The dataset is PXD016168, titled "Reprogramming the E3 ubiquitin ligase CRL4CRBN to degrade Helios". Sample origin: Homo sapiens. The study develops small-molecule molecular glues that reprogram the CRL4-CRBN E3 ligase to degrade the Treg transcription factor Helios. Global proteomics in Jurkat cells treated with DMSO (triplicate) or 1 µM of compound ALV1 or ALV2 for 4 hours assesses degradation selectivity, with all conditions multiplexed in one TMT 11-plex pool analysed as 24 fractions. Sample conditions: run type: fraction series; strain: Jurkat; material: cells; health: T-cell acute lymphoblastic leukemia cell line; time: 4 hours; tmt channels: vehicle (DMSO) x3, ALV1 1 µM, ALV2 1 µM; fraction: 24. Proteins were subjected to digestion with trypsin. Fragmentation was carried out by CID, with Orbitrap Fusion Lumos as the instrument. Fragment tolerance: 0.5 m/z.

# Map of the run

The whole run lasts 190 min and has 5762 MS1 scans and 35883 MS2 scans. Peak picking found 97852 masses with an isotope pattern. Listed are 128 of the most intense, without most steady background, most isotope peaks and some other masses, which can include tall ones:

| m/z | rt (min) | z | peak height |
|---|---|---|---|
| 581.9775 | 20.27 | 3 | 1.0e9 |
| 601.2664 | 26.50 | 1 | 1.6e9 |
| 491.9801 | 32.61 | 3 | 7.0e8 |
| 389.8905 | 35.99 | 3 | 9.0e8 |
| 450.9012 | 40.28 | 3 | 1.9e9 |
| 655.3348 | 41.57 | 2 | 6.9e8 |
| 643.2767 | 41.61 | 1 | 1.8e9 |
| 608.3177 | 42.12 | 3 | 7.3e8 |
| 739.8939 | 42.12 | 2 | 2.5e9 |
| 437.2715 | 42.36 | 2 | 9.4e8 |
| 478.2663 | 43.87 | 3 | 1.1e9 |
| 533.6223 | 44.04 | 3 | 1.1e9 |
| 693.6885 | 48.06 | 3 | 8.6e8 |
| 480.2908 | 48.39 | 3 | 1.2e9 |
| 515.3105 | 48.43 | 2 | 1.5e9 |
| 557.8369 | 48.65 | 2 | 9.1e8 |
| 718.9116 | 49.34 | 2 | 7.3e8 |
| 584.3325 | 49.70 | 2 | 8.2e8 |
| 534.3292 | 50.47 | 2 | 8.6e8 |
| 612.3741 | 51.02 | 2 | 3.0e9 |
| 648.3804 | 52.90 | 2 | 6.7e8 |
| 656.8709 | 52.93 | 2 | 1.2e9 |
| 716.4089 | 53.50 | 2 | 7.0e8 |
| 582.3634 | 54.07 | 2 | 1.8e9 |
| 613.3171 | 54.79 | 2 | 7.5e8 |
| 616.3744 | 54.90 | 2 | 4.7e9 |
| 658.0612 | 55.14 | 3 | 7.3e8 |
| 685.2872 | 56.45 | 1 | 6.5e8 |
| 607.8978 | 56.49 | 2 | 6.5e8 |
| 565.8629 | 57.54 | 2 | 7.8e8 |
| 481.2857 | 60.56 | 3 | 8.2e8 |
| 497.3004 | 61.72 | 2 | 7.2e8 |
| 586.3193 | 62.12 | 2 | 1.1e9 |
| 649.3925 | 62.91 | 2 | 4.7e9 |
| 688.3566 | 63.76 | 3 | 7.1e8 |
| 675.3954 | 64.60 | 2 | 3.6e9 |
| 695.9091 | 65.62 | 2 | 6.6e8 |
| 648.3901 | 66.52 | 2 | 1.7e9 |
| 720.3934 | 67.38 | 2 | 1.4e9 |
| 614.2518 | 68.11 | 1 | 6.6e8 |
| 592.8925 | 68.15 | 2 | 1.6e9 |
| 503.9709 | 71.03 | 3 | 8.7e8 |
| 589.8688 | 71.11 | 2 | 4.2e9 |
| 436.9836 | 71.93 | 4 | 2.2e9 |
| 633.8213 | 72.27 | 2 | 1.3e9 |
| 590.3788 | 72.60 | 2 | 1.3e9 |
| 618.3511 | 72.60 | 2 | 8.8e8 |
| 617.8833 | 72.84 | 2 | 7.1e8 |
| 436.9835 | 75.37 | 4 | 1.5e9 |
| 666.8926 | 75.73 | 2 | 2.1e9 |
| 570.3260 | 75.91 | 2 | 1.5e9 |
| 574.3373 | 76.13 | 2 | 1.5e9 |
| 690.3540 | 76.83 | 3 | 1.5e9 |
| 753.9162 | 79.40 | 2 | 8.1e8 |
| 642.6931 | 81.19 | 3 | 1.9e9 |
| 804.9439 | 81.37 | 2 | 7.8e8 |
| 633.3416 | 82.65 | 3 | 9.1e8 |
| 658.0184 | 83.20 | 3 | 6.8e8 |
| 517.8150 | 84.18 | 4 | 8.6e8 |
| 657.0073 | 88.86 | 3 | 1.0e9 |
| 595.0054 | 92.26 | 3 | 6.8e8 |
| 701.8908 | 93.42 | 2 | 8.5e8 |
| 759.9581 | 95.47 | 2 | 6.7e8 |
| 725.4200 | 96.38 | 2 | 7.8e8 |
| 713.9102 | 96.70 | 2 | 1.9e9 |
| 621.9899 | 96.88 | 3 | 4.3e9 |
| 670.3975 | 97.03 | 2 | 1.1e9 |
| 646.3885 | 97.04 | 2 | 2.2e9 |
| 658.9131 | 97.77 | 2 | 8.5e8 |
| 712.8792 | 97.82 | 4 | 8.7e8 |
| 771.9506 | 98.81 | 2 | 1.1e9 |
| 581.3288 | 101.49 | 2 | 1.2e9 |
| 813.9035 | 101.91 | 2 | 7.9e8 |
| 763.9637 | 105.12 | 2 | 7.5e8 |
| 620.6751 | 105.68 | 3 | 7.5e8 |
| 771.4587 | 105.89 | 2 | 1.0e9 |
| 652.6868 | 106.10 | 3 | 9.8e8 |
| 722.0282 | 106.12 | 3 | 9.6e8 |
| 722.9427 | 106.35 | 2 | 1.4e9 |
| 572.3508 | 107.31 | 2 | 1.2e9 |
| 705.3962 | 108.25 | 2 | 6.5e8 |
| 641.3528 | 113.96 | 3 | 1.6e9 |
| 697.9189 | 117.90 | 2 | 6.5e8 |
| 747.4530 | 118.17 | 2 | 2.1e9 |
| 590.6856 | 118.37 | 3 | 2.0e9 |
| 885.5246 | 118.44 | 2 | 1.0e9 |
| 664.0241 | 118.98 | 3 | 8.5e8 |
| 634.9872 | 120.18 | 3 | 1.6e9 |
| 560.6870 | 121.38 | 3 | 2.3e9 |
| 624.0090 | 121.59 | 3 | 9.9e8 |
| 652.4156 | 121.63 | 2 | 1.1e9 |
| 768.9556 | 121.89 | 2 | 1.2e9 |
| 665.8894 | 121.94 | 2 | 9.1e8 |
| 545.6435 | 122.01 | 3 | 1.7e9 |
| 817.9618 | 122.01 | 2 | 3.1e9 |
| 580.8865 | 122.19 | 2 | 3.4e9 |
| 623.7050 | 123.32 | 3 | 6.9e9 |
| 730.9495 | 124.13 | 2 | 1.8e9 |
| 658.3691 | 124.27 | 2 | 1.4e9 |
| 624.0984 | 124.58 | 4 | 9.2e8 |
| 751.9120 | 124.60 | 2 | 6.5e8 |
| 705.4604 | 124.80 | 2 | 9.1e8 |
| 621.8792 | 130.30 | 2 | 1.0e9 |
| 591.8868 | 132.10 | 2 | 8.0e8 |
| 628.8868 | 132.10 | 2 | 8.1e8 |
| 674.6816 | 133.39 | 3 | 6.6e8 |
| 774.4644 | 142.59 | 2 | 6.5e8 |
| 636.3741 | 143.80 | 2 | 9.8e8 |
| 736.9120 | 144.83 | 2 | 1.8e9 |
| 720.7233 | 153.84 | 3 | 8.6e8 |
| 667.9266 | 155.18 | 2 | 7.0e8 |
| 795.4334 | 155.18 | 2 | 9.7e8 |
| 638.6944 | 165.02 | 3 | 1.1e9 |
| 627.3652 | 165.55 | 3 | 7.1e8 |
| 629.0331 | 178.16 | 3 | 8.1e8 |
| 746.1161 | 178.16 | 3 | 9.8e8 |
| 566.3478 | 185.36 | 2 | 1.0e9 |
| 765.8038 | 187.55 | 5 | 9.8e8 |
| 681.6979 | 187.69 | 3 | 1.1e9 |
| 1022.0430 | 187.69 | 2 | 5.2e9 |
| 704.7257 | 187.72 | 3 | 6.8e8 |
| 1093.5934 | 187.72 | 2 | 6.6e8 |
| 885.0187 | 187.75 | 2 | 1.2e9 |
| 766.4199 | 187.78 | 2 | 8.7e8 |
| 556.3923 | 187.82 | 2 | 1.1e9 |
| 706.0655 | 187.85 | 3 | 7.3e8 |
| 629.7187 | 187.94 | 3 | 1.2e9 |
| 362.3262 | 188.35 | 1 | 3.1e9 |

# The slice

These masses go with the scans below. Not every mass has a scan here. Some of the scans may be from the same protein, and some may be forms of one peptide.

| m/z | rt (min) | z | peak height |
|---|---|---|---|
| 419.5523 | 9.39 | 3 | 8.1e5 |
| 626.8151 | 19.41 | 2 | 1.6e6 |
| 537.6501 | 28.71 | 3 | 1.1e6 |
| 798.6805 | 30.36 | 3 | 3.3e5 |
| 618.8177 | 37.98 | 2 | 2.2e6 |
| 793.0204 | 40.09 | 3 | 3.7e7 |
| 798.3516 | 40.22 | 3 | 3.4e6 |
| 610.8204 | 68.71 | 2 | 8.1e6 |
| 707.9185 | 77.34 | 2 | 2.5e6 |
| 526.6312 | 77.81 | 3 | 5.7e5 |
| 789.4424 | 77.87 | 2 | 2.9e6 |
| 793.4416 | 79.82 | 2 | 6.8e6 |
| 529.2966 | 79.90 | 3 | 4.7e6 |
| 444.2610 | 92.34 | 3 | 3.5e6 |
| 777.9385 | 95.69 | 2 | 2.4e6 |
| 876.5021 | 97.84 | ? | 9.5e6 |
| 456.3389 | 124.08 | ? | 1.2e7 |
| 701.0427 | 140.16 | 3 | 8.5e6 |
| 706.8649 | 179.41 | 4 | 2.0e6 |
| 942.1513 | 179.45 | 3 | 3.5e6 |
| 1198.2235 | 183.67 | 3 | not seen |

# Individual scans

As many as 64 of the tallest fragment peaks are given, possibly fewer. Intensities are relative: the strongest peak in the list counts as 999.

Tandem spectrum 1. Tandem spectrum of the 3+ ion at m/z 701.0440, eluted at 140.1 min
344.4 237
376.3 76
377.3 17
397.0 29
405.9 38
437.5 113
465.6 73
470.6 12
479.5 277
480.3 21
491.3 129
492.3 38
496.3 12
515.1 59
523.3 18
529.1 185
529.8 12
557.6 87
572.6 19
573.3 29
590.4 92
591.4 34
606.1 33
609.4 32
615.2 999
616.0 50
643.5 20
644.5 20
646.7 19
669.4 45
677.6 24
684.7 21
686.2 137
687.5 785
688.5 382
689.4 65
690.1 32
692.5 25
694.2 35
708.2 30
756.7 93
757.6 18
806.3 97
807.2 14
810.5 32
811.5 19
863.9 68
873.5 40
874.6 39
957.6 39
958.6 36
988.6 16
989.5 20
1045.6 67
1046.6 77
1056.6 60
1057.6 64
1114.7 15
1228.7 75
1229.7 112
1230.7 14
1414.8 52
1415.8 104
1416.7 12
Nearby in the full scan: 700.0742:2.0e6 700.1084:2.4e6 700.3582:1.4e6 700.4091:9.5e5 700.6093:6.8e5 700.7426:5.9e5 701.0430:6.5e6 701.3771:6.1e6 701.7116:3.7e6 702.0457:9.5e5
Fragment matches:
| m/z | ion |
|---|---|
| 344.4 | y4++ |
| 376.3 | y1 |
| 377.3 | y1 M+1 |
| 405.9 | b5++ |
| 437.5 | y5++ |
| 479.5 | b6++ |
| 491.3 | y2 |
| 492.3 | y2 M+1 |
| 496.3 | b2 |
| 529.1 | b7++ |
| 557.6 | b8++ |
| 590.4 | y3 |
| 609.4 | b3 |
| 615.2 | b9++ |
| 669.4 | y4-H2O |
| 687.5 | y4 |
| 688.5 | y4 M+1 |
| 756.7 | b11++ |
| 806.3 | b12++ |
| 810.5 | b5 |
| 811.5 | b5 M+1 |
| 873.5 | y5 |
| 957.6 | b6 |
| 988.6 | y6 |
| 1045.6 | y7 |
| 1056.6 | b7 |
| 1228.7 | b9 |
| 1414.8 | b10 |
Hits:
1) (+229.16)-HELSNFVGDWPVDK(+229.16) (secure)

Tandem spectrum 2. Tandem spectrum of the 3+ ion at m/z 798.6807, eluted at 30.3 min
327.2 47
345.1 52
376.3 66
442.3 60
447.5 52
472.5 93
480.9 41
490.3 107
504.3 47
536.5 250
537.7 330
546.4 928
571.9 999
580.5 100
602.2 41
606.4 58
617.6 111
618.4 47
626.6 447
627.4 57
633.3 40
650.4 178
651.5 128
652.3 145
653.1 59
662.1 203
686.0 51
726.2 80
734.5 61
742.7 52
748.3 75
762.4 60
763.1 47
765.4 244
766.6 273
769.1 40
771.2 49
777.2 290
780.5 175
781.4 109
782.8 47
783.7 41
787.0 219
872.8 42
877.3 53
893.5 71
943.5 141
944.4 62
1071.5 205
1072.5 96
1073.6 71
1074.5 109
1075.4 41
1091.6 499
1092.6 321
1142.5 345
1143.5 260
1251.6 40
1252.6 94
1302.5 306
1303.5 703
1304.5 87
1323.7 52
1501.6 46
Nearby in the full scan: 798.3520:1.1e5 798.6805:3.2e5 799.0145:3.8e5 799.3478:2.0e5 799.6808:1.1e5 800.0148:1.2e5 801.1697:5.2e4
Fragment matches:
| m/z | ion |
|---|---|
| 376.3 | y1 |
| 490.3 | y2 |
| 546.4 | y7++ |
| 606.4 | a3 |
| 626.6 | y8++ |
| 633.3 | y3-NH3 |
| 650.4 | y3 |
| 652.3 | b8++ |
| 662.1 | y9++ |
| 726.2 | y10++ |
| 765.4 | y4 |
| 893.5 | y5 |
| 1074.5 | y7-NH3 |
| 1075.4 | y7-NH3 M+1 |
| 1091.6 | y7 |
| 1092.6 | y7 M+1 |
| 1251.6 | y8 |
| 1303.5 | b8 |
| 1304.5 | b8 M+1 |
| 1501.6 | b10 |
Hits:
1) (+229.16)-EN(+0.98)C(+57.02)M(+15.99)YQAC(+57.02)PTQDC(+57.02)NK(+229.16) (uncertain)
2) (+229.16)-ENC(+57.02)M(+15.99)YQ(+0.98)AC(+57.02)PTQDC(+57.02)NK(+229.16) (outside chance)
3) (+229.16)-ENC(+57.02)M(+15.99)YQAC(+57.02)PTQ(+0.98)DC(+57.02)NK(+229.16) (outside chance)

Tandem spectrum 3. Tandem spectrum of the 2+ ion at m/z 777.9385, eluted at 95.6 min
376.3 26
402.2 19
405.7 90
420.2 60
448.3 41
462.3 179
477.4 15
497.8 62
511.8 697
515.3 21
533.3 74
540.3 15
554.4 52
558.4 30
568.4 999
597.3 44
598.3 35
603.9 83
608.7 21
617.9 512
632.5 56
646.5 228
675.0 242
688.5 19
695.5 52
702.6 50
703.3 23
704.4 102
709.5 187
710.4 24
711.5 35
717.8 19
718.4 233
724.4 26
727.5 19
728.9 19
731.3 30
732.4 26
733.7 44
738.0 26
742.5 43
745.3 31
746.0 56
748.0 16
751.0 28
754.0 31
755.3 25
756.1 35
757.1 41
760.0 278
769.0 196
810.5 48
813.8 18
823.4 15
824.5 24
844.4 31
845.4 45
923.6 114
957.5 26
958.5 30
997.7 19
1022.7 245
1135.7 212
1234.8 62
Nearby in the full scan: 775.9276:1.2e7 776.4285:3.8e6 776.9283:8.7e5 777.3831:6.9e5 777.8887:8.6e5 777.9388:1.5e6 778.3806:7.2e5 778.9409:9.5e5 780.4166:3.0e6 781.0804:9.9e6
Fragment matches:
| m/z | ion |
|---|---|
| 420.2 | y5 |
| 462.3 | b6++ |
| 511.8 | b7++ |
| 515.3 | y6-H2O |
| 533.3 | y6 |
| 558.4 | b3 |
| 568.4 | b8++ |
| 617.9 | b9++ |
| 632.5 | y7 |
| 646.5 | b10++ |
| 675.0 | b11++ |
| 695.5 | b4 |
| 709.5 | b12-H2O++ |
| 718.4 | b12++ |
| 727.5 | y8-H2O |
| 769.0 | prec-H2O++ |
| 810.5 | b5 |
| 923.6 | b6 |
| 1022.7 | b7 |
| 1135.7 | b8 |
| 1234.8 | b9 |
Hits:
1) (+229.16)-SQIHDIVLVGGST (secure)

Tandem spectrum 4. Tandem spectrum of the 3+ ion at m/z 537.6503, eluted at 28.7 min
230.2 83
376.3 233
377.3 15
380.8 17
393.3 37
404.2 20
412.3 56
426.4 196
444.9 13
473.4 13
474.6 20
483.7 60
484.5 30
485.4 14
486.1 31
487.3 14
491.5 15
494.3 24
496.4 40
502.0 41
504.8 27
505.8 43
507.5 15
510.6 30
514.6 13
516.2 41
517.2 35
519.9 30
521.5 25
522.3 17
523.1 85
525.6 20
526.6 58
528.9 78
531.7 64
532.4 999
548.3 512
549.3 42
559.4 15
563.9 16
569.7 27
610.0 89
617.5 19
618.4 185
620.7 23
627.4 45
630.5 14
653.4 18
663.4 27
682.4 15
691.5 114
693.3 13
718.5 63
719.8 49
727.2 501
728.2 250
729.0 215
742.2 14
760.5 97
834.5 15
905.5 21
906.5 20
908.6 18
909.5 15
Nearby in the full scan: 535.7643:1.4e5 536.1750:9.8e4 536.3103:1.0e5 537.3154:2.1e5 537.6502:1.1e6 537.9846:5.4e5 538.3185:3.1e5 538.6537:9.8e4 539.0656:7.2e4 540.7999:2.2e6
Fragment matches:
| m/z | ion |
|---|---|
| 376.3 | y1 |
| 377.3 | y1 M+1 |
| 393.3 | b1 |
| 426.4 | b3++ |
| 494.3 | b2 |
| 532.4 | b5++ |
| 548.3 | y3 |
| 549.3 | y3 M+1 |
| 618.4 | b7++ |
| 663.4 | y4 |
| 760.5 | y5 |
Hits:
1) (+229.16)-YTK(+229.16)PN(+0.98)GDK(+229.16) (secure)

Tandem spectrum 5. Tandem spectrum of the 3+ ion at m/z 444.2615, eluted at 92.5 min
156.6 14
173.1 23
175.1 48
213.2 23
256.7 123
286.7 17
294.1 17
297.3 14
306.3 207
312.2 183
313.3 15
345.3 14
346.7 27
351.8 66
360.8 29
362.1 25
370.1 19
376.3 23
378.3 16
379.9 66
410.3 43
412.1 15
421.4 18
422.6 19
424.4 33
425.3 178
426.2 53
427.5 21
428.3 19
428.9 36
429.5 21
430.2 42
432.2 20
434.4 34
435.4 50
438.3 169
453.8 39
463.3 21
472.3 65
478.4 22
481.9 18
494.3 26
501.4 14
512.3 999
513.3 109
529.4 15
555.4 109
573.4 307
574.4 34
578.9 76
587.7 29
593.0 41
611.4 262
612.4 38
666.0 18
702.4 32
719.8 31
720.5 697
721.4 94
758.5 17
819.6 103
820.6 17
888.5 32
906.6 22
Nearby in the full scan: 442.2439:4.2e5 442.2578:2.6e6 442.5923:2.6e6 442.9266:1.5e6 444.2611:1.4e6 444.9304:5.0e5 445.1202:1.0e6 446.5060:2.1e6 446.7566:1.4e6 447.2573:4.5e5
Fragment matches:
| m/z | ion |
|---|---|
| 175.1 | y1 |
| 213.2 | y3++ |
| 256.7 | y4++ |
| 306.3 | y5++ |
| 312.2 | y2 |
| 351.8 | b4-H2O++ |
| 360.8 | b4++ |
| 379.9 | y6++ |
| 410.3 | b5++ |
| 425.3 | y3 |
| 426.2 | y3 M+1 |
| 430.2 | y7++ |
| 438.3 | prec-H2O+++ |
| 453.8 | b6++ |
| 472.3 | b2 |
| 494.3 | y4-H2O |
| 512.3 | y4 |
| 513.3 | y4 M+1 |
| 555.4 | b3-H2O |
| 573.4 | b3 |
| 574.4 | b3 M+1 |
| 578.9 | b8++ |
| 611.4 | y5 |
| 612.4 | y5 M+1 |
| 702.4 | b4-H2O |
| 720.5 | b4 |
| 721.4 | b4 M+1 |
| 758.5 | y6 |
| 819.6 | b5 |
| 820.6 | b5 M+1 |
| 888.5 | b6-H2O |
| 906.6 | b6 |
Hits:
1) (+229.16)-LETFVSLHR (secure)

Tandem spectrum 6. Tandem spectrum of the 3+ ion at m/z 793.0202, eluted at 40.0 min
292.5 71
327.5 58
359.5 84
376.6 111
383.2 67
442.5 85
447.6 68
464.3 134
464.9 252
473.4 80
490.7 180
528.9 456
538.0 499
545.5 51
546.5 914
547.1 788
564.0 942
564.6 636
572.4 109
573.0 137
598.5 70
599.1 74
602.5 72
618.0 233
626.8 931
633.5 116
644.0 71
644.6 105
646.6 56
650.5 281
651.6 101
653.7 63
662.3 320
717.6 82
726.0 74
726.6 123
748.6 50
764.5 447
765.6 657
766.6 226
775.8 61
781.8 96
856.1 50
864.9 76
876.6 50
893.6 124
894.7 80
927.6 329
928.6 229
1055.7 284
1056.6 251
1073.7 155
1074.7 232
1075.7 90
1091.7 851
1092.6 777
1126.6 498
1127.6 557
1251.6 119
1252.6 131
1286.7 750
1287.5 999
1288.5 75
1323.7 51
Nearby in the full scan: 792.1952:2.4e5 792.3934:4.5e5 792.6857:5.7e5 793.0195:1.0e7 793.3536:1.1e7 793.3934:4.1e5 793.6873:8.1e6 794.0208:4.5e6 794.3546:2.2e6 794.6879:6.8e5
Fragment matches:
| m/z | ion |
|---|---|
| 359.5 | b1 or y1-NH3 |
| 447.6 | y5++ |
| 473.4 | b2 |
| 490.7 | y2 |
| 546.5 | y7++ |
| 564.0 | b7++ |
| 633.5 | b3 |
| 644.0 | b8++ |
| 650.5 | y3 |
| 651.6 | y3 M+1 |
| 726.0 | y10++ |
| 748.6 | y4-NH3 |
| 764.5 | b4 |
| 765.6 | y4 |
| 766.6 | y4 M+1 |
| 876.6 | y5-NH3 |
| 893.6 | y5 |
| 894.7 | y5 M+1 |
| 927.6 | b5 |
| 928.6 | b5 M+1 |
| 1055.7 | b6 |
| 1073.7 | y7-H2O |
| 1091.7 | y7 |
| 1126.6 | b7 |
| 1251.6 | y8 |
| 1286.7 | b8 |
Hits:
1) (+229.16)-ENC(+57.02)MYQAC(+57.02)PTQDC(+57.02)NK(+229.16) (secure)

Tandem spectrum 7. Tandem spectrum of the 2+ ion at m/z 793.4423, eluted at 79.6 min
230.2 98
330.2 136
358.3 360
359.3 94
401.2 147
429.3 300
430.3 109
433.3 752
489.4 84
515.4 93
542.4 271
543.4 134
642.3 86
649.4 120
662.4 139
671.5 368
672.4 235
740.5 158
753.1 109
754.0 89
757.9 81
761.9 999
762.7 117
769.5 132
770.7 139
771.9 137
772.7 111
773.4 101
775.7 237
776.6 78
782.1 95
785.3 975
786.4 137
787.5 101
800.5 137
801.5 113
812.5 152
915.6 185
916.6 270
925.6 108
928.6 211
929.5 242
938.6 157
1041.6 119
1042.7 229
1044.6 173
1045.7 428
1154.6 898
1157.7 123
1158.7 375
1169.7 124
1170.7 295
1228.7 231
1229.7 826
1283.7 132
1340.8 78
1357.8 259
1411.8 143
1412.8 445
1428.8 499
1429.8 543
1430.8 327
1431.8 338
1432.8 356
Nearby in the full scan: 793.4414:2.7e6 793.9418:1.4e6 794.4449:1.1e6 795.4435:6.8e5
Fragment matches:
| m/z | ion |
|---|---|
| 330.2 | a1 |
| 358.3 | b1 |
| 359.3 | b1 M+1 |
| 429.3 | b2 |
| 430.3 | b2 M+1 |
| 542.4 | b3 |
| 671.5 | b4 |
| 785.3 | prec-NH3++ |
| 800.5 | b5 |
| 915.6 | y7 |
| 928.6 | b6 |
| 1041.6 | b7 |
| 1044.6 | y8 |
| 1157.7 | y9 |
| 1169.7 | b8 |
| 1228.7 | y10 |
| 1411.8 | b10 |
Hits:
1) (+229.16)-QAIEEQLQLER (secure)

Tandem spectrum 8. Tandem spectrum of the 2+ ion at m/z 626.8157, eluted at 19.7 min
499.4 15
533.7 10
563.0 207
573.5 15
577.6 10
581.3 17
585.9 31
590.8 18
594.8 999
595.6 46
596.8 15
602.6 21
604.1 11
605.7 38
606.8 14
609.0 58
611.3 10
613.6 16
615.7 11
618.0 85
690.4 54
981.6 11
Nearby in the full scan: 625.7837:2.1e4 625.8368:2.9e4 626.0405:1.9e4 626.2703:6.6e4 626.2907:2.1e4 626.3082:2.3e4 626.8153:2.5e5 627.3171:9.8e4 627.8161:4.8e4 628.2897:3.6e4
Fragment matches:
| m/z | ion |
|---|---|
| 563.0 | b3 |
| 618.0 | prec-H2O++ |
| 690.4 | y6 |
Hits:
1) (+229.16)-AM(+15.99)DISAM(+15.99)PR (probable)

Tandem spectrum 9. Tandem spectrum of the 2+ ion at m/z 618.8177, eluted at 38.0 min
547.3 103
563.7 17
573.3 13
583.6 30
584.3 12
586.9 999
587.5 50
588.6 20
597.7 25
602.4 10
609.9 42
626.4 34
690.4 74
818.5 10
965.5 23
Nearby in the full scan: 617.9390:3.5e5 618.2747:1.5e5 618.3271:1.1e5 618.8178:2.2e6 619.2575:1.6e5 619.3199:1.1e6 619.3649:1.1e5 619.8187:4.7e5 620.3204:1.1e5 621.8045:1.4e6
Fragment matches:
| m/z | ion |
|---|---|
| 547.3 | b3 |
| 609.9 | prec-H2O++ |
| 690.4 | y6 |
| 818.5 | b6 |
| 965.5 | b7 |
Hits:
1) (+229.16)-AMDISAM(+15.99)PR (probable)

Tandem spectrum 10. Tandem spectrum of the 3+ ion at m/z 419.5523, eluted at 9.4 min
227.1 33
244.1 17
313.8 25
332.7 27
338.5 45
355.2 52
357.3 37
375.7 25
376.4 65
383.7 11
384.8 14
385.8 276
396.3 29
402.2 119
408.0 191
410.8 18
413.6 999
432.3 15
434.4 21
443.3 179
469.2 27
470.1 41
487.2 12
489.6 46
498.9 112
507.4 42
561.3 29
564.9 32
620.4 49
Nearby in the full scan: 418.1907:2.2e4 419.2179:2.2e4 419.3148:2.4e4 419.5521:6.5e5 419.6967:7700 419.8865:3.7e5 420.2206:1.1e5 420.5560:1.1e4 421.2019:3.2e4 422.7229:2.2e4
Fragment matches: -
Hits: unknown

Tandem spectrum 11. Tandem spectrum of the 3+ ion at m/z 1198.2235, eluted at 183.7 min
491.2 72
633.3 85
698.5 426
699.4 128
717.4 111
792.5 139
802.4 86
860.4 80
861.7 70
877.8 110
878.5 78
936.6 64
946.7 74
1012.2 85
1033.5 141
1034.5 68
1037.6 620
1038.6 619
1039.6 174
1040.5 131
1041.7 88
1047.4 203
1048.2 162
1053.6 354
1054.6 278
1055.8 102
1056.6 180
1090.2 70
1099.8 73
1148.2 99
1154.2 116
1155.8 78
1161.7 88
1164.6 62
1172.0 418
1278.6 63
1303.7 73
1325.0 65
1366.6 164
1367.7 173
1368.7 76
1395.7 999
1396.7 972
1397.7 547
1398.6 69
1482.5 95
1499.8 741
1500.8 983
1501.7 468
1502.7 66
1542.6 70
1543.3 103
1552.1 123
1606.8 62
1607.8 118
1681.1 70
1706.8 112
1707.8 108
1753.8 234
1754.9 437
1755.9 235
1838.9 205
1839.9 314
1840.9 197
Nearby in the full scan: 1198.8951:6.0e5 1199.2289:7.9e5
Fragment matches:
| m/z | ion |
|---|---|
| 491.2 | y4 |
| 698.5 | b12++ |
| 792.5 | b5 |
| 802.4 | y7 |
| 878.5 | a7 |
| 946.7 | y9 |
| 1033.5 | y10 |
| 1034.5 | y10 M+1 |
| 1047.4 | b21++ |
| 1053.6 | b8 |
| 1054.6 | b8 M+1 |
| 1090.2 | y25-H2O++ |
| 1161.7 | y12 |
| 1395.7 | b12 or b30++ |
| 1499.8 | y16 |
| 1606.8 | b15 |
| 1753.8 | b16 |
| 1838.9 | y21 |
Hits:
1) (+229.16)-LYQSAGGM(+15.99)PGGMPGGFPGGGAPPSGGASSGPTIEEVD picked at isotope +1 (uncertain)
2) (+229.16)-LYQ(+0.98)SAGGM(+15.99)PGGMPGGFPGGGAPPSGGASSGPTIEEVD (outside chance)
3) (+229.16)-LYQ(+0.98)SAGGMPGGM(+15.99)PGGFPGGGAPPSGGASSGPTIEEVD (outside chance)

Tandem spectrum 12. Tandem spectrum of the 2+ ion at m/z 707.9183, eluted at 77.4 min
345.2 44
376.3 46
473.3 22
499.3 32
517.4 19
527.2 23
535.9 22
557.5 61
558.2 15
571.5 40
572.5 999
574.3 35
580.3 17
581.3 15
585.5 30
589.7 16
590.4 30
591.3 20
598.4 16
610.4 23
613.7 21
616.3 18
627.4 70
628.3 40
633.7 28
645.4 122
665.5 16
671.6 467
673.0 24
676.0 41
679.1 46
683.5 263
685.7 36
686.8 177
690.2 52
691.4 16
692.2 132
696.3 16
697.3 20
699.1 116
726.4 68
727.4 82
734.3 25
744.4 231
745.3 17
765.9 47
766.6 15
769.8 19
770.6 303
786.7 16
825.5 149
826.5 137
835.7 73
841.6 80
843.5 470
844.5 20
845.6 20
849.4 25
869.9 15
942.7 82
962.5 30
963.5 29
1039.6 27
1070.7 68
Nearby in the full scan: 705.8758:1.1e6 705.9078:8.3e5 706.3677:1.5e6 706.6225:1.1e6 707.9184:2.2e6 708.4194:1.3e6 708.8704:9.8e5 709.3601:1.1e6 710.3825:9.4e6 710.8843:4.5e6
Fragment matches:
| m/z | ion |
|---|---|
| 345.2 | b3 |
| 376.3 | y1 |
| 473.3 | b4 |
| 535.9 | y8++ |
| 572.5 | y3 |
| 574.3 | b5 |
| 585.5 | y9++ |
| 627.4 | b6-H2O |
| 645.4 | b6 |
| 671.6 | y4 |
| 699.1 | prec-H2O++ |
| 726.4 | b7-H2O |
| 727.4 | b7-NH3 |
| 744.4 | b7 |
| 745.3 | b7 M+1 |
| 770.6 | y5 |
| 825.5 | b8-H2O |
| 841.6 | y6 |
| 843.5 | b8 |
| 844.5 | b8 M+1 |
| 942.7 | y7 |
| 1039.6 | b10 |
| 1070.7 | y8 |
Hits:
1) NMVQTAVVPVK(+229.16) (secure)

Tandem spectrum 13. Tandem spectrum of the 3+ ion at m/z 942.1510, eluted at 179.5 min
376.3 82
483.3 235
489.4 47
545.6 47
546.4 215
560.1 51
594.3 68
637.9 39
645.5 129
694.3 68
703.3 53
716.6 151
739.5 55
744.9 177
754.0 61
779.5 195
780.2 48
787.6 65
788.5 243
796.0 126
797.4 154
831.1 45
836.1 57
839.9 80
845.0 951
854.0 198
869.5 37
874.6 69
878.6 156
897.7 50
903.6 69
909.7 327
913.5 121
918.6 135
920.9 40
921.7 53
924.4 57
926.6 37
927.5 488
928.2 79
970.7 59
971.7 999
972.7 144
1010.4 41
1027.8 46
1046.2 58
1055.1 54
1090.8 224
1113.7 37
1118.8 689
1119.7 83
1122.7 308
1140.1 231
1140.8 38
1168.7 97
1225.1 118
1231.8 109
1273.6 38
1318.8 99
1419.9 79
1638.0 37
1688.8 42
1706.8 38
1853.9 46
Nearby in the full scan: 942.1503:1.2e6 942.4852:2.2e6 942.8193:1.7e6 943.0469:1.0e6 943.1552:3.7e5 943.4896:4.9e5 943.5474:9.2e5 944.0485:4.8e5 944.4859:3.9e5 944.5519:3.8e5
Fragment matches:
| m/z | ion |
|---|---|
| 376.3 | y1 |
| 483.3 | b3-H3PO4 |
| 489.4 | y2 |
| 545.6 | b8-H3PO4++ |
| 546.4 | y3 |
| 560.1 | y9++ |
| 594.3 | b8++ |
| 637.9 | b9++ |
| 645.5 | y4 |
| 703.3 | b10++ |
| 716.6 | y5 |
| 744.9 | b11-H2O++ |
| 754.0 | b11++ |
| 779.5 | a5 |
| 787.6 | y6 |
| 788.5 | b12-H2O++ |
| 797.4 | b12++ |
| 845.0 | b13-H2O++ |
| 854.0 | b13++ |
| 874.6 | y7 |
| 878.6 | b14-H3PO4++ |
| 909.7 | prec-H3PO4+++ |
| 918.6 | b14-H2O++ |
| 927.5 | b14++ |
| 970.7 | b16-H3PO4++ |
| 971.7 | y8 |
| 972.7 | y8 M+1 |
| 1046.2 | b17-H2O++ |
| 1055.1 | b17++ |
| 1090.8 | b18++ |
| 1113.7 | y19-H2O++ |
| 1118.8 | y9 |
| 1122.7 | y19++ |
| 1140.1 | b19++ |
| 1168.7 | b20++ |
| 1225.1 | b21++ |
| 1231.8 | y10 |
| 1318.8 | y11 |
| 1419.9 | y12 |
| 1638.0 | y14 |
| 1688.8 | b13-H2O |
| 1706.8 | b13 |
| 1853.9 | b14 |
Hits:
1) (+229.16)-AVT(+79.97)PENHESMTSIFPSAAVGLK(+229.16) (probable)

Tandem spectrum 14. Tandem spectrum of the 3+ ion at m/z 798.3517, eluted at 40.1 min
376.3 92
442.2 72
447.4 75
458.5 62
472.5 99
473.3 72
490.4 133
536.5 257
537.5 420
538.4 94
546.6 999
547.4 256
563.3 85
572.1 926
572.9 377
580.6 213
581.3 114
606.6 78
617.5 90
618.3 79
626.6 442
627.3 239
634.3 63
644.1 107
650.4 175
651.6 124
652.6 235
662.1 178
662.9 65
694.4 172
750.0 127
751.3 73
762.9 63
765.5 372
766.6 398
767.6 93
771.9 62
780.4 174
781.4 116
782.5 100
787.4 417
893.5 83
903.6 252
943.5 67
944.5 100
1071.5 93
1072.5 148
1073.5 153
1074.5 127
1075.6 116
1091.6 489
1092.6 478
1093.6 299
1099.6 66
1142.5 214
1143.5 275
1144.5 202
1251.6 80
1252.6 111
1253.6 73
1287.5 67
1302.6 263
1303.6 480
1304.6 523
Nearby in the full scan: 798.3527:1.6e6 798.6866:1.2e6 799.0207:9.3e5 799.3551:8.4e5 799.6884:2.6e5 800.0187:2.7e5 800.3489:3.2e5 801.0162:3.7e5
Relative to scan 6, this peptide measures about 15.99 Da heavier. Recurring here: that scan's y2, y3, y4, y5, y5++, y7, y7++ and y8. Moved by the same mass, divided by the ion's charge: that scan's b4 to 780.4, b5 to 943.5, b6 to 1071.5, b7 to 1142.5, b7++ to 572.1.
Fragment matches:
| m/z | ion |
|---|---|
| 376.3 | y1 |
| 447.4 | y5++ |
| 472.5 | y2-H2O or b5++ |
| 490.4 | y2 |
| 546.6 | y7++ |
| 572.1 | b7++ |
| 626.6 | y8++ |
| 650.4 | y3 |
| 662.1 | y9++ |
| 765.5 | y4 |
| 780.4 | b4 |
| 893.5 | y5 |
| 943.5 | b5 |
| 1071.5 | b6 |
| 1091.6 | y7 |
| 1142.5 | b7 |
| 1251.6 | y8 |
| 1302.6 | b8 |
Hits:
1) (+229.16)-ENC(+57.02)M(+15.99)YQAC(+57.02)PTQDC(+57.02)NK(+229.16) (secure)

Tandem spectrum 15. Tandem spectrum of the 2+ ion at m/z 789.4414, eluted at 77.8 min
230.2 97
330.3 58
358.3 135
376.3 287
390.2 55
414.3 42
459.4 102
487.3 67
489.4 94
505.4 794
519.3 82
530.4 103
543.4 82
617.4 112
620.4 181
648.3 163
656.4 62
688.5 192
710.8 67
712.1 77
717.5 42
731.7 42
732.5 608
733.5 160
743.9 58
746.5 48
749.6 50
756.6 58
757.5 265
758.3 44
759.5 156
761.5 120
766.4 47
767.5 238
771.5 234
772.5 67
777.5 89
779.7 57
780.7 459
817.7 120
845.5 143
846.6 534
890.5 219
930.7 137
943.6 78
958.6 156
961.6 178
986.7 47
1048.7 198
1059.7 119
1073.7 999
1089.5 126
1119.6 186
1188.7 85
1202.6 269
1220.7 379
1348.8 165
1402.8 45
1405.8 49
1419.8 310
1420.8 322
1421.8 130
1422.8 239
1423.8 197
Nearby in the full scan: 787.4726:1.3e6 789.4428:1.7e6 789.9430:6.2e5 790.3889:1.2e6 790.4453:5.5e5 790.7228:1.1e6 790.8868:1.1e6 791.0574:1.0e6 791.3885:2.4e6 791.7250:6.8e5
Fragment matches:
| m/z | ion |
|---|---|
| 330.3 | a1 |
| 358.3 | b1 |
| 376.3 | y1 |
| 459.4 | b2 |
| 487.3 | y2-H2O |
| 505.4 | y2 |
| 530.4 | b3 |
| 617.4 | b4 |
| 620.4 | y3 |
| 732.5 | b5 |
| 733.5 | y4 |
| 780.7 | prec-H2O++ |
| 845.5 | b6 |
| 846.6 | y5 |
| 930.7 | a7 |
| 943.6 | y6-H2O |
| 958.6 | b7 |
| 961.6 | y6 |
| 1048.7 | y7 |
| 1073.7 | b8 |
| 1119.6 | y8 |
| 1202.6 | b9 |
| 1220.7 | y9 |
Hits:
1) (+229.16)-QTASDLLDEK(+229.16) (secure)

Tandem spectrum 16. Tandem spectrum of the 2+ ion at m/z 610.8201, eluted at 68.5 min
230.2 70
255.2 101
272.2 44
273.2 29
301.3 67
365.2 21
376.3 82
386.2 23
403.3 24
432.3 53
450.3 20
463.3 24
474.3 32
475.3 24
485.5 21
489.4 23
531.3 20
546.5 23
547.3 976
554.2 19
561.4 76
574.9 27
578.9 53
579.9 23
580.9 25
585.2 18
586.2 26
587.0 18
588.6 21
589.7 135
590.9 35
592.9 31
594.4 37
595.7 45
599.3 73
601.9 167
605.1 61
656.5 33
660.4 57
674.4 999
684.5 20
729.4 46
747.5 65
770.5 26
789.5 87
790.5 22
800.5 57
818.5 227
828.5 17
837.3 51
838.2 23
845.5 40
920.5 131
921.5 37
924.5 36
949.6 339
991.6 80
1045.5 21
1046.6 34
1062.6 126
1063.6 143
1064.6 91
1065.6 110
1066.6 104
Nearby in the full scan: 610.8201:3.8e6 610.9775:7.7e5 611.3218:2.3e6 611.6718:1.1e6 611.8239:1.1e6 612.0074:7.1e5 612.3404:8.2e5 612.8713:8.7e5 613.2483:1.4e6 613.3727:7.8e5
Compared with scan 9, the neutral mass is about 16.00 Da lighter. Shared peaks include that scan's b3 and b6. Moved by the same mass: that scan's b7 to 949.6, y6 to 674.4.
Fragment matches:
| m/z | ion |
|---|---|
| 255.2 | y2-NH3 |
| 272.2 | y2 |
| 301.3 | b1 |
| 403.3 | y3 |
| 432.3 | b2 |
| 474.3 | y4 |
| 547.3 | b3 |
| 561.4 | y5 |
| 601.9 | prec-H2O++ |
| 656.5 | y6-H2O |
| 660.4 | b4 |
| 674.4 | y6 |
| 729.4 | b5-H2O |
| 747.5 | b5 |
| 789.5 | y7 |
| 800.5 | b6-H2O |
| 818.5 | b6 |
| 920.5 | y8 |
| 949.6 | b7 |
| 1046.6 | b8 |
Hits:
1) (+229.16)-AMDISAMPR (secure)

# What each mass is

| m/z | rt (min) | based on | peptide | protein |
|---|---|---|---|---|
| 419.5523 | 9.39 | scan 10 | unassigned | - |
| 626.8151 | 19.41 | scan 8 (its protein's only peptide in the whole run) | (+229.16)-AM(+15.99)DISAM(+15.99)PR | CEP170 (rests on one peptide) |
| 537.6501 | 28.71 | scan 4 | (+229.16)-YTK(+229.16)PN(+0.98)GDK(+229.16) | OGA |
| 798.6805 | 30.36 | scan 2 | (+229.16)-EN(+0.98)C(+57.02)M(+15.99)YQAC(+57.02)PTQDC(+57.02)NK(+229.16) (site uncertain) | RPA1 |
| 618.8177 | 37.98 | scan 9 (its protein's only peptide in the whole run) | (+229.16)-AMDISAM(+15.99)PR | CEP170 (rests on one peptide) |
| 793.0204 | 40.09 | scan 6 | (+229.16)-ENC(+57.02)MYQAC(+57.02)PTQDC(+57.02)NK(+229.16) | RPA1 |
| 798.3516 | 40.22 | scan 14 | (+229.16)-ENC(+57.02)M(+15.99)YQAC(+57.02)PTQDC(+57.02)NK(+229.16) | RPA1 |
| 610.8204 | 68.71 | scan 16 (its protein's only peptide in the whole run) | (+229.16)-AMDISAMPR | CEP170 (rests on one peptide) |
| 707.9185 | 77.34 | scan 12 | NMVQTAVVPVK(+229.16) | PPP1R8 |
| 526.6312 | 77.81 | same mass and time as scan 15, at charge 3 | (+229.16)-QTASDLLDEK(+229.16) | FEM1C |
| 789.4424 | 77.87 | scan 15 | (+229.16)-QTASDLLDEK(+229.16) | FEM1C |
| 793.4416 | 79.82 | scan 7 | (+229.16)-QAIEEQLQLER | TCHP |
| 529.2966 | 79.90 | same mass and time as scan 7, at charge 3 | (+229.16)-QAIEEQLQLER | TCHP |
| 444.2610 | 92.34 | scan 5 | (+229.16)-LETFVSLHR | FEM1C |
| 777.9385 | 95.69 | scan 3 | (+229.16)-SQIHDIVLVGGST | HSPA8 |
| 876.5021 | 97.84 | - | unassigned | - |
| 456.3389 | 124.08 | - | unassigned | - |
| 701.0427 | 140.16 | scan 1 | (+229.16)-HELSNFVGDWPVDK(+229.16) | N4BP2 |
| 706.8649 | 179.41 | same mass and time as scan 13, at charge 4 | (+229.16)-AVT(+79.97)PENHESMTSIFPSAAVGLK(+229.16) | N4BP2 |
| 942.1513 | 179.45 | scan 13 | (+229.16)-AVT(+79.97)PENHESMTSIFPSAAVGLK(+229.16) | N4BP2 |
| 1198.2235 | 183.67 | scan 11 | (+229.16)-LYQSAGGM(+15.99)PGGMPGGFPGGGAPPSGGASSGPTIEEVD picked at isotope +1 (uncertain) | HSPA8, if the peptide is right |

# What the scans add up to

- Scans 1 and 13: 2 peptides of NEDD4-binding protein 2 (N4BP2, Q86UW6). These scans cover residues 782-795 and 1208-1229 of its 1770 residues.
- Scans 5 and 15: 2 peptides of Protein fem-1 homolog C (FEM1C, Q96JP0). These scans cover residues 562-571 and 609-617 of its 617 residues.